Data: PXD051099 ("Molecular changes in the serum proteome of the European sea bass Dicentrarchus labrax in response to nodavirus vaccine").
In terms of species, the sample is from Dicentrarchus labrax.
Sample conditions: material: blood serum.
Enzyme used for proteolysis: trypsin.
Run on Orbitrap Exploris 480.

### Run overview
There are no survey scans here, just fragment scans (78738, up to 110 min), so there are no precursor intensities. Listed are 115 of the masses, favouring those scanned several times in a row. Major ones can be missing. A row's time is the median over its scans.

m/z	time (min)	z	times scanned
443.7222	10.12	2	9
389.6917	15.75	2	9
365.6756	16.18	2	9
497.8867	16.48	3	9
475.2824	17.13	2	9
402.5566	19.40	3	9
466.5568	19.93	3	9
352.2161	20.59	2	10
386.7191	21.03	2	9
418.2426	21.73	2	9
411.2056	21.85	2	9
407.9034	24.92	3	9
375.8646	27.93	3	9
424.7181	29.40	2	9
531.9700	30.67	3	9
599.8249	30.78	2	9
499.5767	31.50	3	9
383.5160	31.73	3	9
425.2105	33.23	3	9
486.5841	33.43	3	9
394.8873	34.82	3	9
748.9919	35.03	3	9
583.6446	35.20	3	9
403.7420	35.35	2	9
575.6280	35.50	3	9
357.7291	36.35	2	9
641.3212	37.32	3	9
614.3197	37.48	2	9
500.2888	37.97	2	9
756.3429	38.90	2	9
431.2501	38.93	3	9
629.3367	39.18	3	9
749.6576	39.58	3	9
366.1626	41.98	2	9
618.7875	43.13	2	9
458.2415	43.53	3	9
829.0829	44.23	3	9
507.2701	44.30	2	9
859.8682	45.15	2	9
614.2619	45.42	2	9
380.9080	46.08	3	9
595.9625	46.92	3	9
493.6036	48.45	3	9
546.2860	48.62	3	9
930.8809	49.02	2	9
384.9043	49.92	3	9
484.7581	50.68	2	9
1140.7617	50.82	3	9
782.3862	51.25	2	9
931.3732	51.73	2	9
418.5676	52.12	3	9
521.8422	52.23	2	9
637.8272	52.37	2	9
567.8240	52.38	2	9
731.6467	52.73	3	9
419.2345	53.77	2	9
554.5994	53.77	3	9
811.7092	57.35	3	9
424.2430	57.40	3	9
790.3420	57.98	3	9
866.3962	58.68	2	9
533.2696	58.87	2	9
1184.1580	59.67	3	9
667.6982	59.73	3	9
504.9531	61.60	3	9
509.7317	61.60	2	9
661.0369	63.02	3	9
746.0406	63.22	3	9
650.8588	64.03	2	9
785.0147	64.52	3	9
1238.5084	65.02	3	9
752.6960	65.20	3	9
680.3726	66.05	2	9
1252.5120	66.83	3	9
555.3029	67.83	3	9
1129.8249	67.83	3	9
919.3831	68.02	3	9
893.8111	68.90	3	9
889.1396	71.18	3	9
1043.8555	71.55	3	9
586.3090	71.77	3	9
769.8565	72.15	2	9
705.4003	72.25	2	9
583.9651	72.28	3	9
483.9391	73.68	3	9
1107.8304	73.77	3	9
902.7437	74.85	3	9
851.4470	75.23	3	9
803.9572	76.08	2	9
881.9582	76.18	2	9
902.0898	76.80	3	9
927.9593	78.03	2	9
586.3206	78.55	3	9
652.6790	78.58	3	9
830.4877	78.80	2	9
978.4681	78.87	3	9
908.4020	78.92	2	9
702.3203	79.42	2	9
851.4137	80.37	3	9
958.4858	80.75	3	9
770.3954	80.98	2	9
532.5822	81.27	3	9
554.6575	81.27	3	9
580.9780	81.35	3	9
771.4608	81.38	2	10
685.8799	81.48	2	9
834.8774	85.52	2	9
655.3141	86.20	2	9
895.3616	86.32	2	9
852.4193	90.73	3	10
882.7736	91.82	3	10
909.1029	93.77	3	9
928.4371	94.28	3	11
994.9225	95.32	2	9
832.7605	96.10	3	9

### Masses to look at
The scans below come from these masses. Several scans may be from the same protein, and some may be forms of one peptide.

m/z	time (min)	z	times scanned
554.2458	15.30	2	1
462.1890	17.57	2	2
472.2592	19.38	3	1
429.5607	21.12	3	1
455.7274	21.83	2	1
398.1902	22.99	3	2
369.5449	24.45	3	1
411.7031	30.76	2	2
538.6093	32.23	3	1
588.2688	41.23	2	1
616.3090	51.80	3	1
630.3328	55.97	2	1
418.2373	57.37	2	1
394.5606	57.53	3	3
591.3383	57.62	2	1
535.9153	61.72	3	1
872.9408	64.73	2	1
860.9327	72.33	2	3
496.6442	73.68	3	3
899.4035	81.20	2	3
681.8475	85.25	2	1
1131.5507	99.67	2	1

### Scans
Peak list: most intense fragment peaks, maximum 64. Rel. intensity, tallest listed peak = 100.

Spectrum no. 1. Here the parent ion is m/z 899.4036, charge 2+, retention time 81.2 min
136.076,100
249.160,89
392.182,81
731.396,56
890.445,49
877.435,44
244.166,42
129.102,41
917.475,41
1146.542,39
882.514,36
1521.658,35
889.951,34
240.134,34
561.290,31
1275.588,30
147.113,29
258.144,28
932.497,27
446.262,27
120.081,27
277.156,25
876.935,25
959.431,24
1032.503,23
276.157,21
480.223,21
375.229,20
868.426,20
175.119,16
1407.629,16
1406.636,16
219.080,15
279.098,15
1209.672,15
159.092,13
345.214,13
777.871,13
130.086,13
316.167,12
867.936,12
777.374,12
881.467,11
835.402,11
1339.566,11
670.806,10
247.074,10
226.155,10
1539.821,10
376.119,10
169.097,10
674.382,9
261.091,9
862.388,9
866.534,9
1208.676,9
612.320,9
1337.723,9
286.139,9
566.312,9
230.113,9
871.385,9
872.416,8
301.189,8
ID: LYDMENDWGIDAVEK, 0.99
From: Complement C4B (Chido/Rodgers blood group) (LOC127366977, A0A8C4ES51)
Annotation:
136.076,100 imm Y
249.160,89 a2
392.182,81 b3
731.396,56 y7
890.445,49 n/a
877.435,44 n/a
244.166,42 n/a
129.102,41 y1-H2O
917.475,41 y8
1146.542,39 y10
882.514,36 n/a
1521.658,35 y13
889.951,34 n/a
240.134,34 n/a
561.290,31 y5
1275.588,30 y11
147.113,29 y1
258.144,28 y2-H2O
932.497,27 n/a
446.262,27 y4
120.081,27 n/a
277.156,25 b2
876.935,25 n/a
959.431,24 n/a
1032.503,23 y9
276.157,21 y2
480.223,21 n/a
375.229,20 y3
868.426,20 n/a
175.119,16 n/a
1407.629,16 y12 isotope
1406.636,16 y12
219.080,15 int DM-CO
279.098,15 int YD
1209.672,15 n/a
159.092,13 imm W
345.214,13 n/a
777.871,13 n/a
130.086,13 y1-NH3
316.167,12 n/a
867.936,12 n/a
777.374,12 n/a
881.467,11 n/a
835.402,11 n/a
1339.566,11 n/a
670.806,10 n/a
247.074,10 int DM
226.155,10 n/a
1539.821,10 n/a
376.119,10 int DME
169.097,10 n/a
674.382,9 n/a
261.091,9 int ME
862.388,9 n/a
866.534,9 n/a
1208.676,9 n/a
612.320,9 n/a
1337.723,9 n/a
286.139,9 int GID
566.312,9 n/a
230.113,9 n/a
871.385,9 n/a
872.416,8 n/a
301.189,8 n/a

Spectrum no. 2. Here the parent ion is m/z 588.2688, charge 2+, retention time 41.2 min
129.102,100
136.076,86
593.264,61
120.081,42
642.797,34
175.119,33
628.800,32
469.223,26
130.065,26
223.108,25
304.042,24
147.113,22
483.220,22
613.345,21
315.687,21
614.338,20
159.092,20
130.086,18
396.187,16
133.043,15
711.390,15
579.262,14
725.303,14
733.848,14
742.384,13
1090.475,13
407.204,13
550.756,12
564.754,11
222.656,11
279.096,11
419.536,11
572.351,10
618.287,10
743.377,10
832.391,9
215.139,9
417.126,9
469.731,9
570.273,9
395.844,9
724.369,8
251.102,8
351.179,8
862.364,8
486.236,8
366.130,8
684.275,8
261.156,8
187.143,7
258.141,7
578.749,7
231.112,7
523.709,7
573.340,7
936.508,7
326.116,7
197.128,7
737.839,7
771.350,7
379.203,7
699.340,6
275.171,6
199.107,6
ID: C[Pyro-carbamidomethyl]C[Carbamidomethyl]LEGERLR, 0.40
From: Complement C4B (Chido/Rodgers blood group) (LOC127366977, A0A8C4ES51), if the peptide is right
Annotation:
129.102,100 n/a
136.076,86 n/a
593.264,61 n/a
120.081,42 n/a
642.797,34 n/a
175.119,33 y1
628.800,32 n/a
469.223,26 n/a
130.065,26 n/a
223.108,25 n/a
304.042,24 b2
147.113,22 n/a
483.220,22 n/a
613.345,21 y5-NH3
315.687,21 y5++
614.338,20 n/a
159.092,20 n/a
130.086,18 n/a
396.187,16 n/a
133.043,15 imm C(cam)
711.390,15 n/a
579.262,14 prec-H2O++
725.303,14 n/a
733.848,14 n/a
742.384,13 y6-NH3
1090.475,13 n/a
407.204,13 n/a
550.756,12 n/a
564.754,11 n/a
222.656,11 n/a
279.096,11 n/a
419.536,11 n/a
572.351,10 n/a
618.287,10 n/a
743.377,10 n/a
832.391,9 n/a
215.139,9 n/a
417.126,9 b3
469.731,9 n/a
570.273,9 n/a
395.844,9 n/a
724.369,8 n/a
251.102,8 n/a
351.179,8 n/a
862.364,8 n/a
486.236,8 n/a
366.130,8 n/a
684.275,8 n/a
261.156,8 n/a
187.143,7 n/a
258.141,7 n/a
578.749,7 n/a
231.112,7 n/a
523.709,7 n/a
573.340,7 n/a
936.508,7 n/a
326.116,7 n/a
197.128,7 n/a
737.839,7 n/a
771.350,7 n/a
379.203,7 n/a
699.340,6 n/a
275.171,6 n/a
199.107,6 n/a

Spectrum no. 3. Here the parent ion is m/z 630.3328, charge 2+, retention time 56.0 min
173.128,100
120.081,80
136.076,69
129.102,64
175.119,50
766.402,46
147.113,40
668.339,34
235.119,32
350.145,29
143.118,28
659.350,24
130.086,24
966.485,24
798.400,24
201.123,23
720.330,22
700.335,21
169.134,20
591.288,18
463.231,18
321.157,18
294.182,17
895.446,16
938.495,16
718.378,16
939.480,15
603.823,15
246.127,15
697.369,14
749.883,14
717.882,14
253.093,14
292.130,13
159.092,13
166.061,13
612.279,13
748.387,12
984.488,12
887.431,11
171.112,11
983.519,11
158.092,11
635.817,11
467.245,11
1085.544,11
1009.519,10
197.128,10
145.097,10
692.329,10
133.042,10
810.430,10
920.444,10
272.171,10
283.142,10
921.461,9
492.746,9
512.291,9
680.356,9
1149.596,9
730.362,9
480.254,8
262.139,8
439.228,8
ID: RYFPPSFAFK, 0.99
From: Complement C4B (Chido/Rodgers blood group) (LOC127366977, A0A8C4ES51)
Annotation:
173.128,100 n/a
120.081,80 imm F
136.076,69 imm Y
129.102,64 y1-H2O
175.119,50 n/a
766.402,46 n/a
147.113,40 y1
668.339,34 n/a
235.119,32 n/a
350.145,29 n/a
143.118,28 n/a
659.350,24 n/a
130.086,24 y1-NH3
966.485,24 b8
798.400,24 n/a
201.123,23 n/a
720.330,22 n/a
700.335,21 n/a
169.134,20 n/a
591.288,18 n/a
463.231,18 n/a
321.157,18 n/a
294.182,17 y2
895.446,16 b7
938.495,16 a8
718.378,16 n/a
939.480,15 n/a
603.823,15 n/a
246.127,15 n/a
697.369,14 n/a
749.883,14 n/a
717.882,14 n/a
253.093,14 n/a
292.130,13 n/a
159.092,13 n/a
166.061,13 n/a
612.279,13 n/a
748.387,12 b6
984.488,12 n/a
887.431,11 n/a
171.112,11 n/a
983.519,11 n/a
158.092,11 n/a
635.817,11 n/a
467.245,11 b3
1085.544,11 y9-H2O
1009.519,10 n/a
197.128,10 n/a
145.097,10 n/a
692.329,10 n/a
133.042,10 n/a
810.430,10 n/a
920.444,10 n/a
272.171,10 n/a
283.142,10 n/a
921.461,9 n/a
492.746,9 n/a
512.291,9 y4
680.356,9 n/a
1149.596,9 n/a
730.362,9 b6-H2O
480.254,8 n/a
262.139,8 n/a
439.228,8 b7-H2O++

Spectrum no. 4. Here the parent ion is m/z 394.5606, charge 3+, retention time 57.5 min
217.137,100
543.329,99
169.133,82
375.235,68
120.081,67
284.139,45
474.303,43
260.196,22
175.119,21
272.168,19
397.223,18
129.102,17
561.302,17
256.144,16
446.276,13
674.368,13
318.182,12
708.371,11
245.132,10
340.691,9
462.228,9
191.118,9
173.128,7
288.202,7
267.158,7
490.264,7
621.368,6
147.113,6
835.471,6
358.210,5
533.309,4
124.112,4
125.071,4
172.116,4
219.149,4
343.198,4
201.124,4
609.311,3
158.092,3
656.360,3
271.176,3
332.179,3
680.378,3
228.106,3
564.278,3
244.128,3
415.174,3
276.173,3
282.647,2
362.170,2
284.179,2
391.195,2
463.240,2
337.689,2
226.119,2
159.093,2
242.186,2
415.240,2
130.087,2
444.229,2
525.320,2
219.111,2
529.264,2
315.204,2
ID: AFKDVFVSLR, 0.99
From: Complement C4B (Chido/Rodgers blood group) (LOC127366977, A0A8C4ES51)
Annotation:
217.137,100 n/a
543.329,99 n/a
169.133,82 n/a
375.235,68 y3
120.081,67 imm F
284.139,45 n/a
474.303,43 y4
260.196,22 n/a
175.119,21 y1
272.168,19 n/a
397.223,18 n/a
129.102,17 n/a
561.302,17 b5
256.144,16 n/a
446.276,13 n/a
674.368,13 n/a
318.182,12 n/a
708.371,11 b6
245.132,10 n/a
340.691,9 n/a
462.228,9 b4
191.118,9 a2
173.128,7 n/a
288.202,7 y2
267.158,7 n/a
490.264,7 int FKDV
621.368,6 y5
147.113,6 n/a
835.471,6 y7
358.210,5 y3-NH3
533.309,4 a5
124.112,4 n/a
125.071,4 n/a
172.116,4 n/a
219.149,4 n/a
343.198,4 int KDV
201.124,4 n/a
609.311,3 n/a
158.092,3 y1-NH3
656.360,3 n/a
271.176,3 y2-NH3
332.179,3 n/a
680.378,3 a6
228.106,3 n/a
564.278,3 n/a
244.128,3 n/a
415.174,3 n/a
276.173,3 n/a
282.647,2 n/a
362.170,2 int DVF
284.179,2 n/a
391.195,2 int FKD
463.240,2 n/a
337.689,2 n/a
226.119,2 n/a
159.093,2 n/a
242.186,2 n/a
415.240,2 n/a
130.087,2 n/a
444.229,2 b4-H2O
525.320,2 n/a
219.111,2 b2
529.264,2 n/a
315.204,2 n/a

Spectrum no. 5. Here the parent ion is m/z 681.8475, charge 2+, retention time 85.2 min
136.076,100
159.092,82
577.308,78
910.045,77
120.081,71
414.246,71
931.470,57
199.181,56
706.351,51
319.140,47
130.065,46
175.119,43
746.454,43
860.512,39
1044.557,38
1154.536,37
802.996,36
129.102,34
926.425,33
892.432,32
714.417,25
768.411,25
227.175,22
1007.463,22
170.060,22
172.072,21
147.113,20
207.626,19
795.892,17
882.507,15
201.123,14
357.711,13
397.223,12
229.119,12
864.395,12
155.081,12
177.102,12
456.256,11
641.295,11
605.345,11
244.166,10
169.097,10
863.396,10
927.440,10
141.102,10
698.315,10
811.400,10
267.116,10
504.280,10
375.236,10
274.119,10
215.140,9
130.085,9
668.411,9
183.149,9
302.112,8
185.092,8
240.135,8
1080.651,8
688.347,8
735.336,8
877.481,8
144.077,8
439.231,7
ID: NGFIYYMVLSR, 0.99
From: Complement C4B (Chido/Rodgers blood group) (LOC127366977, A0A8C4ES51)
Annotation:
136.076,100 imm Y
159.092,82 n/a
577.308,78 n/a
910.045,77 n/a
120.081,71 imm F
414.246,71 n/a
931.470,57 y7
199.181,56 n/a
706.351,51 n/a
319.140,47 b3
130.065,46 n/a
175.119,43 y1
746.454,43 n/a
860.512,39 n/a
1044.557,38 y8
1154.536,37 n/a
802.996,36 n/a
129.102,34 n/a
926.425,33 n/a
892.432,32 n/a
714.417,25 n/a
768.411,25 y6
227.175,22 n/a
1007.463,22 n/a
170.060,22 n/a
172.072,21 b2
147.113,20 n/a
207.626,19 n/a
795.892,17 n/a
882.507,15 n/a
201.123,14 n/a
357.711,13 n/a
397.223,12 n/a
229.119,12 n/a
864.395,12 n/a
155.081,12 n/a
177.102,12 n/a
456.256,11 n/a
641.295,11 n/a
605.345,11 y5
244.166,10 n/a
169.097,10 n/a
863.396,10 n/a
927.440,10 n/a
141.102,10 n/a
698.315,10 n/a
811.400,10 n/a
267.116,10 n/a
504.280,10 n/a
375.236,10 y3
274.119,10 n/a
215.140,9 n/a
130.085,9 n/a
668.411,9 n/a
183.149,9 n/a
302.112,8 b3-NH3
185.092,8 n/a
240.135,8 n/a
1080.651,8 n/a
688.347,8 n/a
735.336,8 n/a
877.481,8 n/a
144.077,8 a2
439.231,7 n/a
Probably mixed in: KYSFDGLDLDWEYPAAR (3+), giving 414.246 -> y4, 577.308 -> y5, 641.295 -> b5, 698.315 -> b6, 706.351 -> y6, 811.400 -> b7, 892.432 -> y7, 926.425 -> b8, 1007.463 -> y8, 1154.536 -> b10

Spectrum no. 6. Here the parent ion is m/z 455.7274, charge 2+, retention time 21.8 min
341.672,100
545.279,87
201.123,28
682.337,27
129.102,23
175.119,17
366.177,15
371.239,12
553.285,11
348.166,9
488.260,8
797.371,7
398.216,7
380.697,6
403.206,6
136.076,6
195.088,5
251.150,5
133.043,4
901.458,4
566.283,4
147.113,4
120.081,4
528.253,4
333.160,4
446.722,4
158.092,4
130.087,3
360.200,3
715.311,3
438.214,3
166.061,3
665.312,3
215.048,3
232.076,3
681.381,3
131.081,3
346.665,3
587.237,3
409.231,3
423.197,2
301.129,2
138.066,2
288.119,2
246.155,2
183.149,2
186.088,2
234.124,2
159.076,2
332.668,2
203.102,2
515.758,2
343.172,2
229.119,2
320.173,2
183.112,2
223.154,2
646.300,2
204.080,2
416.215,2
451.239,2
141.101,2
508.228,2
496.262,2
ID: DLHGQNAR, 0.99
From: Complement C4B (Chido/Rodgers blood group) (LOC127366977, A0A8C4ES51)
Annotation:
341.672,100 y6++
545.279,87 y5
201.123,28 a2
682.337,27 y6
129.102,23 n/a
175.119,17 y1
366.177,15 b3
371.239,12 n/a
553.285,11 n/a
348.166,9 b3-H2O
488.260,8 y4
797.371,7 n/a
398.216,7 y7++
380.697,6 n/a
403.206,6 n/a
136.076,6 n/a
195.088,5 int HG
251.150,5 int LH
133.043,4 n/a
901.458,4 n/a
566.283,4 n/a
147.113,4 n/a
120.081,4 n/a
528.253,4 y5-NH3
333.160,4 n/a
446.722,4 prec-H2O++
158.092,4 y1-NH3
130.087,3 n/a
360.200,3 y3
715.311,3 n/a
438.214,3 n/a
166.061,3 n/a
665.312,3 n/a
215.048,3 n/a
232.076,3 n/a
681.381,3 n/a
131.081,3 n/a
346.665,3 n/a
587.237,3 n/a
409.231,3 n/a
423.197,2 b4
301.129,2 n/a
138.066,2 n/a
288.119,2 n/a
246.155,2 y2
183.149,2 n/a
186.088,2 int GQ
234.124,2 n/a
159.076,2 n/a
332.668,2 n/a
203.102,2 n/a
515.758,2 n/a
343.172,2 y3-NH3
229.119,2 b2
320.173,2 n/a
183.112,2 n/a
223.154,2 int LH-CO
646.300,2 n/a
204.080,2 n/a
416.215,2 n/a
451.239,2 n/a
141.101,2 n/a
508.228,2 n/a
496.262,2 n/a

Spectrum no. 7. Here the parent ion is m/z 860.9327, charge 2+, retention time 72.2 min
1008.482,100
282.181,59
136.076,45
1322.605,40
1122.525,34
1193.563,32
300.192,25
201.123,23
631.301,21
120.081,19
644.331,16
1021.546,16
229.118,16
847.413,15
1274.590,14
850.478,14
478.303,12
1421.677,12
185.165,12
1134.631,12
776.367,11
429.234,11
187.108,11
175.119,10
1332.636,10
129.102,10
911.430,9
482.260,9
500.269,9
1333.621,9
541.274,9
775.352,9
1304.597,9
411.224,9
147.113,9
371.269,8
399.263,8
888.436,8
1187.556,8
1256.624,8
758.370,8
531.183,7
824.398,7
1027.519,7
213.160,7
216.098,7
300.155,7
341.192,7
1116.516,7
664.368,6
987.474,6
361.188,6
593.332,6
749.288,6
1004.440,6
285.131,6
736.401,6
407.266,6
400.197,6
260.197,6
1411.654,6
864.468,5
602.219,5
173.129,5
ID: VSLVEANPSC[Carbamidomethyl]ADAFLK, 0.99
From: Complement C4B (Chido/Rodgers blood group) (LOC127366977, A0A8C4ES51)
Annotation:
1008.482,100 y9
282.181,59 b3-H2O
136.076,45 n/a
1322.605,40 y12
1122.525,34 y10
1193.563,32 y11
300.192,25 b3
201.123,23 int SL
631.301,21 n/a
120.081,19 imm F
644.331,16 n/a
1021.546,16 n/a
229.118,16 int VE
847.413,15 n/a
1274.590,14 n/a
850.478,14 n/a
478.303,12 y4
1421.677,12 y13
185.165,12 int LV-CO
1134.631,12 n/a
776.367,11 n/a
429.234,11 int SLVE
187.108,11 b2
175.119,10 n/a
1332.636,10 n/a
129.102,10 y1-H2O
911.430,9 y8
482.260,9 n/a
500.269,9 n/a
1333.621,9 n/a
541.274,9 n/a
775.352,9 n/a
1304.597,9 y12-H2O
411.224,9 n/a
147.113,9 y1
371.269,8 n/a
399.263,8 b4
888.436,8 n/a
1187.556,8 n/a
1256.624,8 n/a
758.370,8 n/a
531.183,7 n/a
824.398,7 y7
1027.519,7 n/a
213.160,7 int LV
216.098,7 n/a
300.155,7 int VEA
341.192,7 n/a
1116.516,7 n/a
664.368,6 y6
987.474,6 n/a
361.188,6 n/a
593.332,6 y5
749.288,6 n/a
1004.440,6 n/a
285.131,6 n/a
736.401,6 n/a
407.266,6 y3
400.197,6 n/a
260.197,6 y2
1411.654,6 n/a
864.468,5 n/a
602.219,5 n/a
173.129,5 int SL-CO
Probably mixed in: HFATFGNLSTNAAILGNPLVAEHGK (3+), giving 341.192 -> y3, 541.274 -> y5, 775.352 -> b7, 850.478 -> y8, 888.436 -> b8, 1021.546 -> y10, 1134.631 -> y11, 1332.636 -> b13

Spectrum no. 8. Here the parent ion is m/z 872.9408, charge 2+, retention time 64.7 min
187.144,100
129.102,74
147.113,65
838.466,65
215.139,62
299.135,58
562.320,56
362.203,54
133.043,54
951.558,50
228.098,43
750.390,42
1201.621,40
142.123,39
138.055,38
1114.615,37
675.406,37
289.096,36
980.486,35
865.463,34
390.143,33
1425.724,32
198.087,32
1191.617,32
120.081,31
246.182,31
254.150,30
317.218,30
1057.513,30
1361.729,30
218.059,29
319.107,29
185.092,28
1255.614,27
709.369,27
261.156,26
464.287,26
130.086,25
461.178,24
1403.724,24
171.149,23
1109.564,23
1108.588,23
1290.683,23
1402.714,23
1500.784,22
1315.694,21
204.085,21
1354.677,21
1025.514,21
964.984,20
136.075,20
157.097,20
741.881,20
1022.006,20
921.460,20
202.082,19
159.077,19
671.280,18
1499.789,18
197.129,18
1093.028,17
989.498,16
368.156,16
ID: ASSPSNSYLYLSITNK, 0.99
From: Complement C4B (Chido/Rodgers blood group) (LOC127366977, A0A8C4ES51)
Annotation:
187.144,100 n/a
129.102,74 y1-H2O
147.113,65 y1
838.466,65 y7
215.139,62 n/a
299.135,58 int PSN
562.320,56 y5
362.203,54 y3
133.043,54 n/a
951.558,50 y8
228.098,43 b3-H2O
750.390,42 y13++
1201.621,40 n/a
142.123,39 n/a
138.055,38 n/a
1114.615,37 y9
675.406,37 y6
289.096,36 n/a
980.486,35 n/a
865.463,34 n/a
390.143,33 n/a
1425.724,32 n/a
198.087,32 n/a
1191.617,32 n/a
120.081,31 n/a
246.182,31 n/a
254.150,30 n/a
317.218,30 n/a
1057.513,30 n/a
1361.729,30 n/a
218.059,29 n/a
319.107,29 n/a
185.092,28 n/a
1255.614,27 n/a
709.369,27 n/a
261.156,26 y2
464.287,26 n/a
130.086,25 y1-NH3
461.178,24 n/a
1403.724,24 y12 isotope
171.149,23 n/a
1109.564,23 n/a
1108.588,23 n/a
1290.683,23 n/a
1402.714,23 y12
1500.784,22 y13 isotope
1315.694,21 y11
204.085,21 n/a
1354.677,21 n/a
1025.514,21 n/a
964.984,20 n/a
136.075,20 imm Y
157.097,20 n/a
741.881,20 y13-NH3++
1022.006,20 n/a
921.460,20 n/a
202.082,19 n/a
159.077,19 b2
671.280,18 n/a
1499.789,18 y13
197.129,18 n/a
1093.028,17 n/a
989.498,16 n/a
368.156,16 n/a

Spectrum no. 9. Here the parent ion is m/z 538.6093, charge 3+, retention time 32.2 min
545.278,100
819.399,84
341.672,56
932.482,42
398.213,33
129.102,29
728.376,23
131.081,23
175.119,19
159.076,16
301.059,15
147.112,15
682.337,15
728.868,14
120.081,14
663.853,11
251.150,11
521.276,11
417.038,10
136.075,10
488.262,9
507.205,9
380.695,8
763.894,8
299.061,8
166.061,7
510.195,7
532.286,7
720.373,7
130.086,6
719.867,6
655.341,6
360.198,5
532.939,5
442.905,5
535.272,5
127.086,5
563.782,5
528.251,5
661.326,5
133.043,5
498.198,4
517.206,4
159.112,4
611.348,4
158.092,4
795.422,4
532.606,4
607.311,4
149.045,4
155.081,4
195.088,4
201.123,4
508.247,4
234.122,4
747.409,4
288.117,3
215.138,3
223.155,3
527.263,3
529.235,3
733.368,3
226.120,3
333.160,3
Relative to scan 6, the neutral mass is about 703.37 Da heavier. Recurring here: scan 6's y1, y3, y4, y5, y6, y6++ and y7++. Moved by the same mass: scan 6's b2 to 932.482 (b8 here).
ID: SAELRFDLHGQNAR, 0.99
From: Complement C4B (Chido/Rodgers blood group) (LOC127366977, A0A8C4ES51)
Annotation:
545.278,100 y5
819.399,84 b7
341.672,56 y6++
932.482,42 b8
398.213,33 y7++
129.102,29 n/a
728.376,23 y12++
131.081,23 a2
175.119,19 y1
159.076,16 b2
301.059,15 n/a
147.112,15 n/a
682.337,15 y6
728.868,14 n/a
120.081,14 imm F
663.853,11 y11++
251.150,11 int LH
521.276,11 n/a
417.038,10 n/a
136.075,10 n/a
488.262,9 y4
507.205,9 n/a
380.695,8 n/a
763.894,8 y13++
299.061,8 n/a
166.061,7 n/a
510.195,7 n/a
532.286,7 int LRFD
720.373,7 y12-NH3++ isotope
130.086,6 n/a
719.867,6 y12-NH3++
655.341,6 y11-NH3++
360.198,5 y3
532.939,5 prec-H2O+++ isotope
442.905,5 y11+++
535.272,5 b9++
127.086,5 n/a
563.782,5 b10++
528.251,5 y5-NH3
661.326,5 n/a
133.043,5 n/a
498.198,4 n/a
517.206,4 n/a
159.112,4 n/a
611.348,4 n/a
158.092,4 y1-NH3
795.422,4 y7
532.606,4 prec-H2O+++
607.311,4 y10++
149.045,4 n/a
155.081,4 n/a
195.088,4 int HG
201.123,4 n/a
508.247,4 n/a
234.122,4 n/a
747.409,4 n/a
288.117,3 b3
215.138,3 n/a
223.155,3 int LH-CO
527.263,3 n/a
529.235,3 n/a
733.368,3 n/a
226.120,3 n/a
333.160,3 y6-NH3++

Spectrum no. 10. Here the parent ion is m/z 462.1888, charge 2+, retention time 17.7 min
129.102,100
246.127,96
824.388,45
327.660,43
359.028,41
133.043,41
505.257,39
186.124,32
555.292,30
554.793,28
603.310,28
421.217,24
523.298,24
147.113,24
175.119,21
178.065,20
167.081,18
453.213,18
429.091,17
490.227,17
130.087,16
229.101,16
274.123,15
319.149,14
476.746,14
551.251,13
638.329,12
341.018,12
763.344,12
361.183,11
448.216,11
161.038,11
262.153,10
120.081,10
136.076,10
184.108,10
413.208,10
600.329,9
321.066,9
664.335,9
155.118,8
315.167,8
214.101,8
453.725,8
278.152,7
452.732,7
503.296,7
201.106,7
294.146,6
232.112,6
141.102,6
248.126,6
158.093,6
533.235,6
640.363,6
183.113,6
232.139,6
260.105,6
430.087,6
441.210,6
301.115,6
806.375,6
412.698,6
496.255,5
ID: C[Carbamidomethyl]C[Carbamidomethyl]LEGER, 0.90
From: Complement C4B (Chido/Rodgers blood group) (LOC127366977, A0A8C4ES51)
Annotation:
129.102,100 n/a
246.127,96 n/a
824.388,45 n/a
327.660,43 n/a
359.028,41 n/a
133.043,41 a1
505.257,39 n/a
186.124,32 n/a
555.292,30 n/a
554.793,28 n/a
603.310,28 y5
421.217,24 n/a
523.298,24 n/a
147.113,24 n/a
175.119,21 y1
178.065,20 n/a
167.081,18 n/a
453.213,18 n/a
429.091,17 n/a
490.227,17 y4
130.087,16 n/a
229.101,16 n/a
274.123,15 n/a
319.149,14 n/a
476.746,14 n/a
551.251,13 n/a
638.329,12 n/a
341.018,12 n/a
763.344,12 y6
361.183,11 y3
448.216,11 n/a
161.038,11 n/a
262.153,10 n/a
120.081,10 n/a
136.076,10 n/a
184.108,10 n/a
413.208,10 n/a
600.329,9 n/a
321.066,9 b2
664.335,9 n/a
155.118,8 n/a
315.167,8 n/a
214.101,8 n/a
453.725,8 n/a
278.152,7 n/a
452.732,7 n/a
503.296,7 n/a
201.106,7 n/a
294.146,6 n/a
232.112,6 n/a
141.102,6 n/a
248.126,6 n/a
158.093,6 y1-NH3
533.235,6 n/a
640.363,6 n/a
183.113,6 n/a
232.139,6 n/a
260.105,6 n/a
430.087,6 n/a
441.210,6 n/a
301.115,6 n/a
806.375,6 n/a
412.698,6 n/a
496.255,5 n/a

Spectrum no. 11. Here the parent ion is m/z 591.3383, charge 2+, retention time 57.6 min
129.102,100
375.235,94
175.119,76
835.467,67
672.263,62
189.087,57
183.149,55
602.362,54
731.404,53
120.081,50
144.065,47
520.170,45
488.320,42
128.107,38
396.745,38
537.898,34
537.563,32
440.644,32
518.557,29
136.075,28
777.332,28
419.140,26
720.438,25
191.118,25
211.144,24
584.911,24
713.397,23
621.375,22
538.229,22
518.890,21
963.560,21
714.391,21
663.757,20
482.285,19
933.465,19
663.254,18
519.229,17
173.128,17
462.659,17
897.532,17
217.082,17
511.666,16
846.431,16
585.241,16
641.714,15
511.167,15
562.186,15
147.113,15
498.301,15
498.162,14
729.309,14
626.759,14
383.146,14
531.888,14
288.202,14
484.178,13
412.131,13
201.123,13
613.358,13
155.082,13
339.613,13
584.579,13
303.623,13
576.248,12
Same neutral mass as scan 4, at another charge and at about the same time. The peaks in common include that scan's y1, y2, y3, y5 and y7.
ID: AFKDVFVSLR, 0.99
From: Complement C4B (Chido/Rodgers blood group) (LOC127366977, A0A8C4ES51)
Annotation:
129.102,100 n/a
375.235,94 y3
175.119,76 y1
835.467,67 y7
672.263,62 n/a
189.087,57 n/a
183.149,55 n/a
602.362,54 n/a
731.404,53 n/a
120.081,50 imm F
144.065,47 n/a
520.170,45 n/a
488.320,42 n/a
128.107,38 n/a
396.745,38 n/a
537.898,34 n/a
537.563,32 n/a
440.644,32 n/a
518.557,29 n/a
136.075,28 n/a
777.332,28 n/a
419.140,26 n/a
720.438,25 y6
191.118,25 a2
211.144,24 n/a
584.911,24 n/a
713.397,23 n/a
621.375,22 y5
538.229,22 n/a
518.890,21 n/a
963.560,21 y8
714.391,21 n/a
663.757,20 n/a
482.285,19 y8++
933.465,19 n/a
663.254,18 n/a
519.229,17 n/a
173.128,17 n/a
462.659,17 n/a
897.532,17 n/a
217.082,17 n/a
511.666,16 n/a
846.431,16 n/a
585.241,16 n/a
641.714,15 n/a
511.167,15 n/a
562.186,15 n/a
147.113,15 n/a
498.301,15 n/a
498.162,14 n/a
729.309,14 n/a
626.759,14 n/a
383.146,14 n/a
531.888,14 n/a
288.202,14 y2
484.178,13 n/a
412.131,13 n/a
201.123,13 n/a
613.358,13 n/a
155.082,13 n/a
339.613,13 n/a
584.579,13 n/a
303.623,13 n/a
576.248,12 n/a

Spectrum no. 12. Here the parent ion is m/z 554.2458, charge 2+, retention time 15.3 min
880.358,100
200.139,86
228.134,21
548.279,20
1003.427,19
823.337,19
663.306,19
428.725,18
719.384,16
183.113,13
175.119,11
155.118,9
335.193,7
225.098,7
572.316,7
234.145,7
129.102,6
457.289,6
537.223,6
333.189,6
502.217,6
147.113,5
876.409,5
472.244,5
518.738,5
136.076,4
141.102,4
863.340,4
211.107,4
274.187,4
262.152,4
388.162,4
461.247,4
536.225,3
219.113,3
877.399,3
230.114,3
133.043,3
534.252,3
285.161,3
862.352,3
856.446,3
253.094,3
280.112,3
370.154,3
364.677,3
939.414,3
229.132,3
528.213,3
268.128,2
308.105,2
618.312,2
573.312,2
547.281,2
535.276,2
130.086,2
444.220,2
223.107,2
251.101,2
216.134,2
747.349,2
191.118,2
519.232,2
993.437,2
ID: NLGC[Carbamidomethyl]DSQASR, 0.99
From: Complement C4B (Chido/Rodgers blood group) (LOC127366977, A0A8C4ES51)
Annotation:
880.358,100 y8
200.139,86 a2
228.134,21 b2
548.279,20 y5
1003.427,19 n/a
823.337,19 y7
663.306,19 y6
428.725,18 n/a
719.384,16 n/a
183.113,13 n/a
175.119,11 y1
155.118,9 n/a
335.193,7 n/a
225.098,7 n/a
572.316,7 n/a
234.145,7 n/a
129.102,6 n/a
457.289,6 n/a
537.223,6 n/a
333.189,6 y3
502.217,6 n/a
147.113,5 n/a
876.409,5 n/a
472.244,5 n/a
518.738,5 n/a
136.076,4 n/a
141.102,4 n/a
863.340,4 y8-NH3
211.107,4 b2-NH3
274.187,4 n/a
262.152,4 y2
388.162,4 n/a
461.247,4 y4
536.225,3 n/a
219.113,3 n/a
877.399,3 n/a
230.114,3 n/a
133.043,3 imm C(cam)
534.252,3 n/a
285.161,3 n/a
862.352,3 y8-H2O
856.446,3 n/a
253.094,3 n/a
280.112,3 n/a
370.154,3 n/a
364.677,3 n/a
939.414,3 n/a
229.132,3 n/a
528.213,3 n/a
268.128,2 b3-NH3
308.105,2 n/a
618.312,2 n/a
573.312,2 n/a
547.281,2 n/a
535.276,2 n/a
130.086,2 n/a
444.220,2 y4-NH3
223.107,2 n/a
251.101,2 n/a
216.134,2 n/a
747.349,2 n/a
191.118,2 n/a
519.232,2 n/a
993.437,2 y9

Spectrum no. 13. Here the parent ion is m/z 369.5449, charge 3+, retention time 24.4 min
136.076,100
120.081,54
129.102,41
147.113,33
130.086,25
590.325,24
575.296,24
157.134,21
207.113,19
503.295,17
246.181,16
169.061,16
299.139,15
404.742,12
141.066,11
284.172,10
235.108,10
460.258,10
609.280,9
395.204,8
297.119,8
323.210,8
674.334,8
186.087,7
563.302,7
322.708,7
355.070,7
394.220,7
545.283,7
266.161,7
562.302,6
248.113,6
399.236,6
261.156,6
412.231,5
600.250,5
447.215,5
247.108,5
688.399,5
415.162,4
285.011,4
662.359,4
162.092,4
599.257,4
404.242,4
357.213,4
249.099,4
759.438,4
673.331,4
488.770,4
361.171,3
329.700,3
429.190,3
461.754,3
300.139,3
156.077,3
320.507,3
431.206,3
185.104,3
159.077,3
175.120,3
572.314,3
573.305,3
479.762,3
ID: AIYALKADNK, 0.85
From: Complement C4B (Chido/Rodgers blood group) (LOC127366977, A0A8C4ES51)
Annotation:
136.076,100 imm Y
120.081,54 n/a
129.102,41 y1-H2O
147.113,33 y1
130.086,25 y1-NH3
590.325,24 n/a
575.296,24 n/a
157.134,21 a2
207.113,19 n/a
503.295,17 n/a
246.181,16 n/a
169.061,16 n/a
299.139,15 n/a
404.742,12 n/a
141.066,11 n/a
284.172,10 n/a
235.108,10 n/a
460.258,10 n/a
609.280,9 n/a
395.204,8 n/a
297.119,8 n/a
323.210,8 n/a
674.334,8 n/a
186.087,7 n/a
563.302,7 n/a
322.708,7 n/a
355.070,7 n/a
394.220,7 n/a
545.283,7 n/a
266.161,7 n/a
562.302,6 n/a
248.113,6 n/a
399.236,6 n/a
261.156,6 y2
412.231,5 n/a
600.250,5 n/a
447.215,5 y4
247.108,5 n/a
688.399,5 y6
415.162,4 n/a
285.011,4 n/a
662.359,4 n/a
162.092,4 n/a
599.257,4 n/a
404.242,4 n/a
357.213,4 n/a
249.099,4 n/a
759.438,4 y7
673.331,4 n/a
488.770,4 n/a
361.171,3 n/a
329.700,3 n/a
429.190,3 n/a
461.754,3 y8++
300.139,3 n/a
156.077,3 n/a
320.507,3 n/a
431.206,3 n/a
185.104,3 n/a
159.077,3 n/a
175.120,3 n/a
572.314,3 n/a
573.305,3 n/a
479.762,3 n/a

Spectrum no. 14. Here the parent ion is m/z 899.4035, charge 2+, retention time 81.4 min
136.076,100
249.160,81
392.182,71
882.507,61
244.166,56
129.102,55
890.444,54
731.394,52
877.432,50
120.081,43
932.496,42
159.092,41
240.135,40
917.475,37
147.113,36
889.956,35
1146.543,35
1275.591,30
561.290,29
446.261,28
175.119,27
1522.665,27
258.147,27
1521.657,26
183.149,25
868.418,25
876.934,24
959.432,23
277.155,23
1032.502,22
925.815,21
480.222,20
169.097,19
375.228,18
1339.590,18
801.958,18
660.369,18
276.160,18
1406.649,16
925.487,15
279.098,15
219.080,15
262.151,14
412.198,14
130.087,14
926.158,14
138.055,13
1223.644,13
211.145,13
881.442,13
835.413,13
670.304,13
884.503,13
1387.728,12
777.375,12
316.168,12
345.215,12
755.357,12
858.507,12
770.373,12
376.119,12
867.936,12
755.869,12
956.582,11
The same precursor as scan 1 and at about the same time. Recurring here: that scan's y4, y5, y7, y8, y9, y10, y11 and y13.
ID: LYDMENDWGIDAVEK, 0.99
From: Complement C4B (Chido/Rodgers blood group) (LOC127366977, A0A8C4ES51)
Annotation:
136.076,100 imm Y
249.160,81 a2
392.182,71 b3
882.507,61 n/a
244.166,56 n/a
129.102,55 y1-H2O
890.444,54 n/a
731.394,52 y7
877.432,50 n/a
120.081,43 n/a
932.496,42 n/a
159.092,41 imm W
240.135,40 n/a
917.475,37 y8
147.113,36 y1
889.956,35 n/a
1146.543,35 y10
1275.591,30 y11
561.290,29 y5
446.261,28 y4
175.119,27 n/a
1522.665,27 b13
258.147,27 y2-H2O
1521.657,26 y13
183.149,25 n/a
868.418,25 n/a
876.934,24 n/a
959.432,23 n/a
277.155,23 b2
1032.502,22 y9
925.815,21 n/a
480.222,20 n/a
169.097,19 n/a
375.228,18 y3
1339.590,18 n/a
801.958,18 n/a
660.369,18 n/a
276.160,18 y2
1406.649,16 n/a
925.487,15 n/a
279.098,15 int YD
219.080,15 n/a
262.151,14 n/a
412.198,14 n/a
130.087,14 y1-NH3
926.158,14 n/a
138.055,13 n/a
1223.644,13 n/a
211.145,13 n/a
881.442,13 n/a
835.413,13 n/a
670.304,13 n/a
884.503,13 n/a
1387.728,12 n/a
777.375,12 n/a
316.168,12 n/a
345.215,12 n/a
755.357,12 n/a
858.507,12 n/a
770.373,12 n/a
376.119,12 int DME
867.936,12 n/a
755.869,12 n/a
956.582,11 n/a

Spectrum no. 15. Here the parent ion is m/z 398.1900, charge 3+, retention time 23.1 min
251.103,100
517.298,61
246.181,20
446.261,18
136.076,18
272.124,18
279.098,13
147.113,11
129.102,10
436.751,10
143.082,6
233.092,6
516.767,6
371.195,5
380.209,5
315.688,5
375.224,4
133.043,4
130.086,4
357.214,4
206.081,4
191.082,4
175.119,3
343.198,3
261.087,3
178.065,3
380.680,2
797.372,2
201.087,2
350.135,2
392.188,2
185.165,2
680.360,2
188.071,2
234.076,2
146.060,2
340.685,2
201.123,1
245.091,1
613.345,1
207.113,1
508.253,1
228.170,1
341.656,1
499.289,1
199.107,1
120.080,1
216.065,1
ID: C[Carbamidomethyl]C[Carbamidomethyl]LEGERLR, 0.90
From: Complement C4B (Chido/Rodgers blood group) (LOC127366977, A0A8C4ES51)
Annotation:
251.103,100 n/a
517.298,61 n/a
246.181,20 n/a
446.261,18 n/a
136.076,18 n/a
272.124,18 n/a
279.098,13 n/a
147.113,11 n/a
129.102,10 n/a
436.751,10 y7++
143.082,6 n/a
233.092,6 n/a
516.767,6 y8++
371.195,5 n/a
380.209,5 y6++
315.688,5 y5++
375.224,4 n/a
133.043,4 a1
130.086,4 n/a
357.214,4 n/a
206.081,4 n/a
191.082,4 n/a
175.119,3 y1
343.198,3 n/a
261.087,3 n/a
178.065,3 n/a
380.680,2 n/a
797.372,2 n/a
201.087,2 n/a
350.135,2 n/a
392.188,2 prec-H2O+++
185.165,2 n/a
680.360,2 n/a
188.071,2 n/a
234.076,2 n/a
146.060,2 n/a
340.685,2 n/a
201.123,1 n/a
245.091,1 n/a
613.345,1 y5-NH3
207.113,1 n/a
508.253,1 y8-NH3++
228.170,1 n/a
341.656,1 n/a
499.289,1 n/a
199.107,1 n/a
120.080,1 n/a
216.065,1 n/a

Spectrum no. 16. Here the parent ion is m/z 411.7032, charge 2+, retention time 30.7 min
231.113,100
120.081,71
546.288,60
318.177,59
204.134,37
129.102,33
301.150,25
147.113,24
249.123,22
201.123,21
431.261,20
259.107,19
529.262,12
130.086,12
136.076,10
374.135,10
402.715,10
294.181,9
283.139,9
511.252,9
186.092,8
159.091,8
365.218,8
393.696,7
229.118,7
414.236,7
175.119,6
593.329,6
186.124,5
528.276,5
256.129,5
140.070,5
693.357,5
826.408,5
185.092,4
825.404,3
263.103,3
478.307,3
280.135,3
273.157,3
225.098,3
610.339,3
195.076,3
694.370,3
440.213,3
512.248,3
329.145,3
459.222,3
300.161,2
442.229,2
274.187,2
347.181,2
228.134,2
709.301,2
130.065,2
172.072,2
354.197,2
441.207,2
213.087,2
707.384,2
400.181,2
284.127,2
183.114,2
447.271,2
ID: EFDINGK, 0.99
From: Complement C4B (Chido/Rodgers blood group) (LOC127366977, A0A8C4ES51)
Annotation:
231.113,100 n/a
120.081,71 imm F
546.288,60 y5
318.177,59 y3
204.134,37 y2
129.102,33 y1-H2O
301.150,25 y3-NH3
147.113,24 y1
249.123,22 a2
201.123,21 int DI-CO
431.261,20 y4
259.107,19 b2-H2O
529.262,12 y5-NH3
130.086,12 y1-NH3
136.076,10 n/a
374.135,10 b3-H2O
402.715,10 n/a
294.181,9 n/a
283.139,9 n/a
511.252,9 n/a
186.092,8 n/a
159.091,8 n/a
365.218,8 n/a
393.696,7 n/a
229.118,7 int DI
414.236,7 y4-NH3
175.119,6 n/a
593.329,6 n/a
186.124,5 y2-H2O
528.276,5 y5-H2O
256.129,5 n/a
140.070,5 n/a
693.357,5 y6
826.408,5 n/a
185.092,4 n/a
825.404,3 n/a
263.103,3 int FD
478.307,3 n/a
280.135,3 n/a
273.157,3 n/a
225.098,3 n/a
610.339,3 n/a
195.076,3 n/a
694.370,3 n/a
440.213,3 n/a
512.248,3 n/a
329.145,3 n/a
459.222,3 n/a
300.161,2 n/a
442.229,2 n/a
274.187,2 n/a
347.181,2 y6++
228.134,2 int IN
709.301,2 n/a
130.065,2 n/a
172.072,2 int NG
354.197,2 n/a
441.207,2 n/a
213.087,2 n/a
707.384,2 n/a
400.181,2 int DING
284.127,2 n/a
183.114,2 n/a
447.271,2 n/a

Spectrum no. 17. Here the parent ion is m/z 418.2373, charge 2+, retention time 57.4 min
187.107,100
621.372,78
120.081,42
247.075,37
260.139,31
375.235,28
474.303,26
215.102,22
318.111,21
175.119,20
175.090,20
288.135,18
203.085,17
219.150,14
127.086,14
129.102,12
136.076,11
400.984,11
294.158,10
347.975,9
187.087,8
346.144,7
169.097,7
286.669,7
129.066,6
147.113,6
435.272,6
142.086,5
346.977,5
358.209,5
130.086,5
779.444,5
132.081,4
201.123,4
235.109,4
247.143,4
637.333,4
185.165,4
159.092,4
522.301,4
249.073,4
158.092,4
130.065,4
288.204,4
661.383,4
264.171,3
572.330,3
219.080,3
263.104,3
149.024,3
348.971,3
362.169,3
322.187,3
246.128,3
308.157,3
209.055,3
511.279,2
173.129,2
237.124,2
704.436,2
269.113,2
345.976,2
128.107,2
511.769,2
Compared with scan 4, this peptide measures about 346.20 Da lighter. The peaks in common include scan 4's y1, y2, y3, y4 and y5. Moved by the same mass: that scan's b5 to 215.102 (b2 here), b6 to 362.169 (b3 here).
ID: DVFVSLR, 0.95
From: Complement C4B (Chido/Rodgers blood group) (LOC127366977, A0A8C4ES51)
Annotation:
187.107,100 a2
621.372,78 y5
120.081,42 imm F
247.075,37 n/a
260.139,31 n/a
375.235,28 y3
474.303,26 y4
215.102,22 b2
318.111,21 n/a
175.119,20 y1
175.090,20 n/a
288.135,18 n/a
203.085,17 n/a
219.150,14 int VF-CO
127.086,14 n/a
129.102,12 n/a
136.076,11 n/a
400.984,11 n/a
294.158,10 n/a
347.975,9 n/a
187.087,8 n/a
346.144,7 n/a
169.097,7 n/a
286.669,7 n/a
129.066,6 n/a
147.113,6 n/a
435.272,6 n/a
142.086,5 n/a
346.977,5 n/a
358.209,5 y3-NH3
130.086,5 n/a
779.444,5 n/a
132.081,4 n/a
201.123,4 int SL
235.109,4 n/a
247.143,4 int VF
637.333,4 n/a
185.165,4 n/a
159.092,4 n/a
522.301,4 n/a
249.073,4 n/a
158.092,4 y1-NH3
130.065,4 n/a
288.204,4 y2
661.383,4 n/a
264.171,3 n/a
572.330,3 n/a
219.080,3 n/a
263.104,3 n/a
149.024,3 n/a
348.971,3 n/a
362.169,3 b3
322.187,3 n/a
246.128,3 n/a
308.157,3 n/a
209.055,3 n/a
511.279,2 n/a
173.129,2 int SL-CO
237.124,2 n/a
704.436,2 n/a
269.113,2 n/a
345.976,2 n/a
128.107,2 n/a
511.769,2 n/a

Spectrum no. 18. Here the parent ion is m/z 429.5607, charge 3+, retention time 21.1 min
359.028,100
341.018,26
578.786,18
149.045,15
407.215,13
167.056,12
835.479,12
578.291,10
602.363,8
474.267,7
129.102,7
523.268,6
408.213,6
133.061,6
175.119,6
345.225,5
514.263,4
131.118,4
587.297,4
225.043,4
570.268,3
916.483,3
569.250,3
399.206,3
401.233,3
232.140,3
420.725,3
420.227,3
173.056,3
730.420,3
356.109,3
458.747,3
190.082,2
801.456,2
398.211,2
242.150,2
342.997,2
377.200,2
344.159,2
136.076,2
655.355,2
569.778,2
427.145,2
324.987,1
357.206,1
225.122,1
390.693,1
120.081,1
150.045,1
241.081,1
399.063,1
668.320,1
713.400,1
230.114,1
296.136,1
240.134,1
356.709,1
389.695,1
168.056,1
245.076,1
ID: IQEDAQKELGR, 0.99
From: Complement C4B (Chido/Rodgers blood group) (LOC127366977, A0A8C4ES51)
Annotation:
359.028,100 n/a
341.018,26 n/a
578.786,18 y10-NH3++
149.045,15 n/a
407.215,13 n/a
167.056,12 n/a
835.479,12 n/a
578.291,10 y10-H2O++
602.363,8 y5
474.267,7 y4
129.102,7 n/a
523.268,6 y9++
408.213,6 n/a
133.061,6 n/a
175.119,6 y1
345.225,5 y3
514.263,4 y9-H2O++
131.118,4 n/a
587.297,4 y10++
225.043,4 n/a
570.268,3 n/a
916.483,3 y8
569.250,3 n/a
399.206,3 n/a
401.233,3 y7++
232.140,3 y2
420.725,3 n/a
420.227,3 n/a
173.056,3 n/a
730.420,3 y6
356.109,3 n/a
458.747,3 y8++
190.082,2 n/a
801.456,2 y7
398.211,2 n/a
242.150,2 b2
342.997,2 n/a
377.200,2 n/a
344.159,2 n/a
136.076,2 n/a
655.355,2 n/a
569.778,2 n/a
427.145,2 n/a
324.987,1 n/a
357.206,1 n/a
225.122,1 b2-NH3
390.693,1 n/a
120.081,1 n/a
150.045,1 n/a
241.081,1 n/a
399.063,1 n/a
668.320,1 n/a
713.400,1 y6-NH3
230.114,1 n/a
296.136,1 n/a
240.134,1 n/a
356.709,1 y6-H2O++
389.695,1 n/a
168.056,1 n/a
245.076,1 n/a

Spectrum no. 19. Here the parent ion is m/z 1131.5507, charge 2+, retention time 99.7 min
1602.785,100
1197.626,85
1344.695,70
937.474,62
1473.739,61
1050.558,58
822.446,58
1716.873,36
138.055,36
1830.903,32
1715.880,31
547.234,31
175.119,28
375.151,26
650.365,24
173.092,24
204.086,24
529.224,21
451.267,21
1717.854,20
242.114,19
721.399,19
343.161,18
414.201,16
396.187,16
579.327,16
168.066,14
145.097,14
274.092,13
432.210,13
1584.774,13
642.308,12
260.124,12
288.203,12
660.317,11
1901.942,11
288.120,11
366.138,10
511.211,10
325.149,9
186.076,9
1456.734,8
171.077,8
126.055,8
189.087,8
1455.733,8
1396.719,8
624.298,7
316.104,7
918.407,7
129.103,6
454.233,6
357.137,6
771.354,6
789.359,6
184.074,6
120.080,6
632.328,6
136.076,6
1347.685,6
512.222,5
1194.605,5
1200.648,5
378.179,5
ID: TASTADIEEFFLDTAAQYIR, 0.99
From: Complement C4B (Chido/Rodgers blood group) (LOC127366977, A0A8C4ES51)
Annotation:
1602.785,100 y13
1197.626,85 y10
1344.695,70 y11
937.474,62 y8
1473.739,61 y12
1050.558,58 y9
822.446,58 y7
1716.873,36 n/a
138.055,36 n/a
1830.903,32 y15
1715.880,31 n/a
547.234,31 b6
175.119,28 y1
375.151,26 int STAD
650.365,24 y5
173.092,24 b2
204.086,24 n/a
529.224,21 b6-H2O
451.267,21 y3
1717.854,20 n/a
242.114,19 b3-H2O
721.399,19 y6
343.161,18 b4-H2O
414.201,16 b5-H2O
396.187,16 n/a
579.327,16 y4
168.066,14 n/a
145.097,14 a2
274.092,13 n/a
432.210,13 b5
1584.774,13 y13-H2O
642.308,12 b7-H2O
260.124,12 b3
288.203,12 y2
660.317,11 b7
1901.942,11 y16
288.120,11 int TAD
366.138,10 n/a
511.211,10 n/a
325.149,9 n/a
186.076,9 n/a
1456.734,8 y12-H2O isotope
171.077,8 int ST-H2O
126.055,8 n/a
189.087,8 int ST
1455.733,8 y12-H2O
1396.719,8 n/a
624.298,7 n/a
316.104,7 n/a
918.407,7 b9
129.103,6 n/a
454.233,6 n/a
357.137,6 n/a
771.354,6 b8-H2O
789.359,6 b8
184.074,6 n/a
120.080,6 imm F
632.328,6 a7
136.076,6 imm Y
1347.685,6 n/a
512.222,5 n/a
1194.605,5 n/a
1200.648,5 n/a
378.179,5 n/a

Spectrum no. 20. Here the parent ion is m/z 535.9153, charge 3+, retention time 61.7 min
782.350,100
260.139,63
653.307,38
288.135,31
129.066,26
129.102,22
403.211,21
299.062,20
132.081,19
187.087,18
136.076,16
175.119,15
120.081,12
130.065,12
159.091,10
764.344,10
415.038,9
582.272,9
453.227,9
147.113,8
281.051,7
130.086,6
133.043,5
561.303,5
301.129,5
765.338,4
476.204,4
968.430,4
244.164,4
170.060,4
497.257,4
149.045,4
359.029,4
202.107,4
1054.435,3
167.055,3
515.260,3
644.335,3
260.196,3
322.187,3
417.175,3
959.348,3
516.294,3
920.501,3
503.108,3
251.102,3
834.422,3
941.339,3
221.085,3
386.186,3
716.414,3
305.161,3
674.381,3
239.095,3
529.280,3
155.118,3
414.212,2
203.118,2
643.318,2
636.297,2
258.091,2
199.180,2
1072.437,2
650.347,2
ID: EC[Carbamidomethyl]C[Carbamidomethyl]VHGFSLIPMR, 0.90
From: Complement C4B (Chido/Rodgers blood group) (LOC127366977, A0A8C4ES51)
Annotation:
782.350,100 n/a
260.139,63 n/a
653.307,38 n/a
288.135,31 n/a
129.066,26 n/a
129.102,22 n/a
403.211,21 y3
299.062,20 n/a
132.081,19 n/a
187.087,18 n/a
136.076,16 n/a
175.119,15 y1
120.081,12 imm F
130.065,12 n/a
159.091,10 n/a
764.344,10 n/a
415.038,9 n/a
582.272,9 n/a
453.227,9 n/a
147.113,8 n/a
281.051,7 n/a
130.086,6 n/a
133.043,5 imm C(cam)
561.303,5 n/a
301.129,5 n/a
765.338,4 n/a
476.204,4 n/a
968.430,4 n/a
244.164,4 n/a
170.060,4 n/a
497.257,4 n/a
149.045,4 n/a
359.029,4 n/a
202.107,4 y3++
1054.435,3 n/a
167.055,3 n/a
515.260,3 n/a
644.335,3 n/a
260.196,3 n/a
322.187,3 n/a
417.175,3 n/a
959.348,3 b8-H2O
516.294,3 y4
920.501,3 y8
503.108,3 n/a
251.102,3 n/a
834.422,3 n/a
941.339,3 n/a
221.085,3 n/a
386.186,3 y3-NH3
716.414,3 y6
305.161,3 n/a
674.381,3 n/a
239.095,3 n/a
529.280,3 y9++
155.118,3 n/a
414.212,2 n/a
203.118,2 n/a
643.318,2 n/a
636.297,2 n/a
258.091,2 n/a
199.180,2 n/a
1072.437,2 b9-H2O
650.347,2 n/a
Probably mixed in: TWEAEMFR (2+), giving 288.135 -> b2, 322.187 -> y2, 417.175 -> b3, 453.227 -> y3, 582.272 -> y4, 653.307 -> y5, 782.350 -> y6, 968.430 -> y7

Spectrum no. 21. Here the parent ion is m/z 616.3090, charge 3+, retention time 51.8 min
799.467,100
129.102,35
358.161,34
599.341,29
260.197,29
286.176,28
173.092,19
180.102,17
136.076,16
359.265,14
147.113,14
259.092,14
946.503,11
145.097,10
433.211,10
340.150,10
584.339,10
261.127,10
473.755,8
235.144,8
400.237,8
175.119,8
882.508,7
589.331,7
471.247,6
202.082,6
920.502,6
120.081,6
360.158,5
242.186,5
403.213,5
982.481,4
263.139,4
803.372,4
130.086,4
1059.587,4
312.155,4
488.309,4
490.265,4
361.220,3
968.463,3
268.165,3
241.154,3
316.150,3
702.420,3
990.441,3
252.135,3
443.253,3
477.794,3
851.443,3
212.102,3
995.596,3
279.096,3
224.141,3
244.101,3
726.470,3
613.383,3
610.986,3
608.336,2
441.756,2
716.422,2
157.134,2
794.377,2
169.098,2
Compared with scan 20, the neutral mass is about 241.18 Da heavier. The peaks in common include scan 20's y1, y3 and y8.
ID: LKEC[Carbamidomethyl]C[Carbamidomethyl]VHGFSLIPMR, 0.90
From: Complement C4B (Chido/Rodgers blood group) (LOC127366977, A0A8C4ES51)
Annotation:
799.467,100 n/a
129.102,35 n/a
358.161,34 n/a
599.341,29 n/a
260.197,29 n/a
286.176,28 n/a
173.092,19 n/a
180.102,17 n/a
136.076,16 n/a
359.265,14 n/a
147.113,14 n/a
259.092,14 n/a
946.503,11 n/a
145.097,10 n/a
433.211,10 n/a
340.150,10 n/a
584.339,10 n/a
261.127,10 n/a
473.755,8 n/a
235.144,8 n/a
400.237,8 n/a
175.119,8 y1
882.508,7 n/a
589.331,7 n/a
471.247,6 n/a
202.082,6 n/a
920.502,6 y8
120.081,6 imm F
360.158,5 n/a
242.186,5 b2
403.213,5 y3
982.481,4 n/a
263.139,4 n/a
803.372,4 y13++
130.086,4 n/a
1059.587,4 n/a
312.155,4 n/a
488.309,4 n/a
490.265,4 n/a
361.220,3 n/a
968.463,3 n/a
268.165,3 n/a
241.154,3 n/a
316.150,3 n/a
702.420,3 n/a
990.441,3 n/a
252.135,3 n/a
443.253,3 n/a
477.794,3 n/a
851.443,3 n/a
212.102,3 n/a
995.596,3 n/a
279.096,3 n/a
224.141,3 n/a
244.101,3 n/a
726.470,3 n/a
613.383,3 n/a
610.986,3 n/a
608.336,2 n/a
441.756,2 n/a
716.422,2 n/a
157.134,2 n/a
794.377,2 n/a
169.098,2 n/a
Probably mixed in: TALM[Oxidation]PIVESVR (2+), giving 173.092 -> b2, 286.176 -> b3, 361.220 -> y3, 433.211 -> b4, 490.265 -> y4, 589.331 -> y5, 702.420 -> y6, 799.467 -> y7, 946.503 -> y8, 1059.587 -> y9

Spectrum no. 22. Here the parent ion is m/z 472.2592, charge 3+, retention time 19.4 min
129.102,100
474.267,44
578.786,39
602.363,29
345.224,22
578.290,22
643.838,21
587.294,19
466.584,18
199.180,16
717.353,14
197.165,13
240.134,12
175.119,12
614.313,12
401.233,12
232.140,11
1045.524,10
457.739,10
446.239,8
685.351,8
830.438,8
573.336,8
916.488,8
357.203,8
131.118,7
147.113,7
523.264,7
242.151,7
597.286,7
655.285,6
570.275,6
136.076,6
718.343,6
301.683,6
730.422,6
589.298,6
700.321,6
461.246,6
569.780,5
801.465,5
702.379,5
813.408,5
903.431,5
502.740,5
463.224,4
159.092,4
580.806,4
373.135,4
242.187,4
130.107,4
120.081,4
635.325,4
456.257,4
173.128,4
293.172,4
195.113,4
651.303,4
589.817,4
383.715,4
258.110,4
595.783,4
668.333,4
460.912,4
Relative to scan 18, this peptide measures about 128.10 Da heavier. Recurring here: that scan's y4, y5, y6, y7, y7++, y8, y9++ and y10++.
ID: KIQEDAQKELGR, 0.99
From: Complement C4B (Chido/Rodgers blood group) (LOC127366977, A0A8C4ES51)
Annotation:
129.102,100 n/a
474.267,44 y4
578.786,39 y10-NH3++
602.363,29 y5
345.224,22 y3
578.290,22 y10-H2O++
643.838,21 y11++
587.294,19 y10++
466.584,18 prec-NH3+++
199.180,16 n/a
717.353,14 n/a
197.165,13 n/a
240.134,12 n/a
175.119,12 y1
614.313,12 b5
401.233,12 y7++
232.140,11 y2
1045.524,10 y9
457.739,10 n/a
446.239,8 n/a
685.351,8 b6
830.438,8 n/a
573.336,8 n/a
916.488,8 y8
357.203,8 y6-NH3++
131.118,7 n/a
147.113,7 n/a
523.264,7 y9++
242.151,7 int IQ
597.286,7 b5-NH3
655.285,6 n/a
570.275,6 n/a
136.076,6 n/a
718.343,6 n/a
301.683,6 y5++
730.422,6 y6
589.298,6 n/a
700.321,6 n/a
461.246,6 n/a
569.780,5 n/a
801.465,5 y7
702.379,5 n/a
813.408,5 b7
903.431,5 n/a
502.740,5 n/a
463.224,4 n/a
159.092,4 n/a
580.806,4 n/a
373.135,4 int QED
242.187,4 b2
130.107,4 n/a
120.081,4 n/a
635.325,4 y11-NH3++
456.257,4 y4-H2O
173.128,4 n/a
293.172,4 y5-NH3++
195.113,4 n/a
651.303,4 n/a
589.817,4 n/a
383.715,4 n/a
258.110,4 int QE
595.783,4 n/a
668.333,4 b6-NH3
460.912,4 n/a

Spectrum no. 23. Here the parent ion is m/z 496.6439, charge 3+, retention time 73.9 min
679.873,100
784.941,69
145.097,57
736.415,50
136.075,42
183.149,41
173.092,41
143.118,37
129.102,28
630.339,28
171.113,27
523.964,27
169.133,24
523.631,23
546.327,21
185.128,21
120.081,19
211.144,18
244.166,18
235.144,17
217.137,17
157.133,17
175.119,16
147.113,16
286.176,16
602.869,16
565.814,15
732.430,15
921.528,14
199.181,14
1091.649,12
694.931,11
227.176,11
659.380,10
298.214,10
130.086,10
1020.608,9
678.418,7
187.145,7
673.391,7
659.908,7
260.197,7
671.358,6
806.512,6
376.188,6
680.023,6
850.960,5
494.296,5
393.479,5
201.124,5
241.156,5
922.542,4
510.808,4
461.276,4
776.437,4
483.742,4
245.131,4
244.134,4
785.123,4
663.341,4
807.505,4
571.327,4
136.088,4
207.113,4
ID: VALLAVDKAIYALK, 0.99
From: Complement C4B (Chido/Rodgers blood group) (LOC127366977, A0A8C4ES51)
Annotation:
679.873,100 n/a
784.941,69 n/a
145.097,57 n/a
736.415,50 n/a
136.075,42 imm Y
183.149,41 n/a
173.092,41 n/a
143.118,37 a2
129.102,28 y1-H2O
630.339,28 n/a
171.113,27 b2
523.964,27 n/a
169.133,24 n/a
523.631,23 n/a
546.327,21 y10++
185.128,21 n/a
120.081,19 n/a
211.144,18 n/a
244.166,18 n/a
235.144,17 n/a
217.137,17 n/a
157.133,17 n/a
175.119,16 n/a
147.113,16 y1
286.176,16 n/a
602.869,16 y11++
565.814,15 n/a
732.430,15 n/a
921.528,14 n/a
199.181,14 n/a
1091.649,12 y10
694.931,11 y13++
227.176,11 n/a
659.380,10 n/a
298.214,10 int ALL
130.086,10 y1-NH3
1020.608,9 y9
678.418,7 y6
187.145,7 n/a
673.391,7 n/a
659.908,7 n/a
260.197,7 y2
671.358,6 n/a
806.512,6 y7
376.188,6 n/a
680.023,6 n/a
850.960,5 n/a
494.296,5 y4
393.479,5 n/a
201.124,5 n/a
241.156,5 n/a
922.542,4 n/a
510.808,4 y9++
461.276,4 y8++
776.437,4 n/a
483.742,4 n/a
245.131,4 n/a
244.134,4 n/a
785.123,4 n/a
663.341,4 n/a
807.505,4 n/a
571.327,4 n/a
136.088,4 n/a
207.113,4 n/a

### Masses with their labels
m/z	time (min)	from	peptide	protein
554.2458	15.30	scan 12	NLGC[Carbamidomethyl]DSQASR	Complement C4B (Chido/Rodgers blood group) (A0A8C4ES51)
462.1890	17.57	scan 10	C[Carbamidomethyl]C[Carbamidomethyl]LEGER	Complement C4B (Chido/Rodgers blood group) (A0A8C4ES51)
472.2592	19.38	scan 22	KIQEDAQKELGR	Complement C4B (Chido/Rodgers blood group) (A0A8C4ES51)
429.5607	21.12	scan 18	IQEDAQKELGR	Complement C4B (Chido/Rodgers blood group) (A0A8C4ES51)
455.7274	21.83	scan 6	DLHGQNAR	Complement C4B (Chido/Rodgers blood group) (A0A8C4ES51)
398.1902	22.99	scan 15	C[Carbamidomethyl]C[Carbamidomethyl]LEGERLR	Complement C4B (Chido/Rodgers blood group) (A0A8C4ES51)
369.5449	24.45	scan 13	AIYALKADNK	Complement C4B (Chido/Rodgers blood group) (A0A8C4ES51)
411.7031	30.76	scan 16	EFDINGK	Complement C4B (Chido/Rodgers blood group) (A0A8C4ES51)
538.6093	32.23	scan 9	SAELRFDLHGQNAR	Complement C4B (Chido/Rodgers blood group) (A0A8C4ES51)
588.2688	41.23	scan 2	C[Pyro-carbamidomethyl]C[Carbamidomethyl]LEGERLR (only a guess)	Complement C4B (Chido/Rodgers blood group) (A0A8C4ES51), if the peptide is right
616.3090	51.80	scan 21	LKEC[Carbamidomethyl]C[Carbamidomethyl]VHGFSLIPMR	Complement C4B (Chido/Rodgers blood group) (A0A8C4ES51)
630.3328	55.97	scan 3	RYFPPSFAFK	Complement C4B (Chido/Rodgers blood group) (A0A8C4ES51)
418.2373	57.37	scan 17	DVFVSLR	Complement C4B (Chido/Rodgers blood group) (A0A8C4ES51)
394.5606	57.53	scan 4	AFKDVFVSLR	Complement C4B (Chido/Rodgers blood group) (A0A8C4ES51)
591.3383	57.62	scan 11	AFKDVFVSLR	Complement C4B (Chido/Rodgers blood group) (A0A8C4ES51)
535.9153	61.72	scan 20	EC[Carbamidomethyl]C[Carbamidomethyl]VHGFSLIPMR	Complement C4B (Chido/Rodgers blood group) (A0A8C4ES51)
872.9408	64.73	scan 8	ASSPSNSYLYLSITNK	Complement C4B (Chido/Rodgers blood group) (A0A8C4ES51)
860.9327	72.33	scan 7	VSLVEANPSC[Carbamidomethyl]ADAFLK	Complement C4B (Chido/Rodgers blood group) (A0A8C4ES51)
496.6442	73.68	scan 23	VALLAVDKAIYALK	Complement C4B (Chido/Rodgers blood group) (A0A8C4ES51)
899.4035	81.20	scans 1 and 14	LYDMENDWGIDAVEK	Complement C4B (Chido/Rodgers blood group) (A0A8C4ES51)
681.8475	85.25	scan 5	NGFIYYMVLSR	Complement C4B (Chido/Rodgers blood group) (A0A8C4ES51)
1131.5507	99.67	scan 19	TASTADIEEFFLDTAAQYIR	Complement C4B (Chido/Rodgers blood group) (A0A8C4ES51)

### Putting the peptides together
- Scans 1, 3, 4, 5, 6, 7, 8, 9, 10, 11, 12, 13, 14, 15, 16, 17, 18, 19, 20, 21, 22 and 23: 20 peptides of Complement C4B (Chido/Rodgers blood group) (LOC127366977, A0A8C4ES51). These scans cover residues 451-466, 485-495, 567-598, 645-654, 677-691, 701-725, 728-776, 813-822 and 901-915 of its 1708 residues. Scan 2 may belong here too.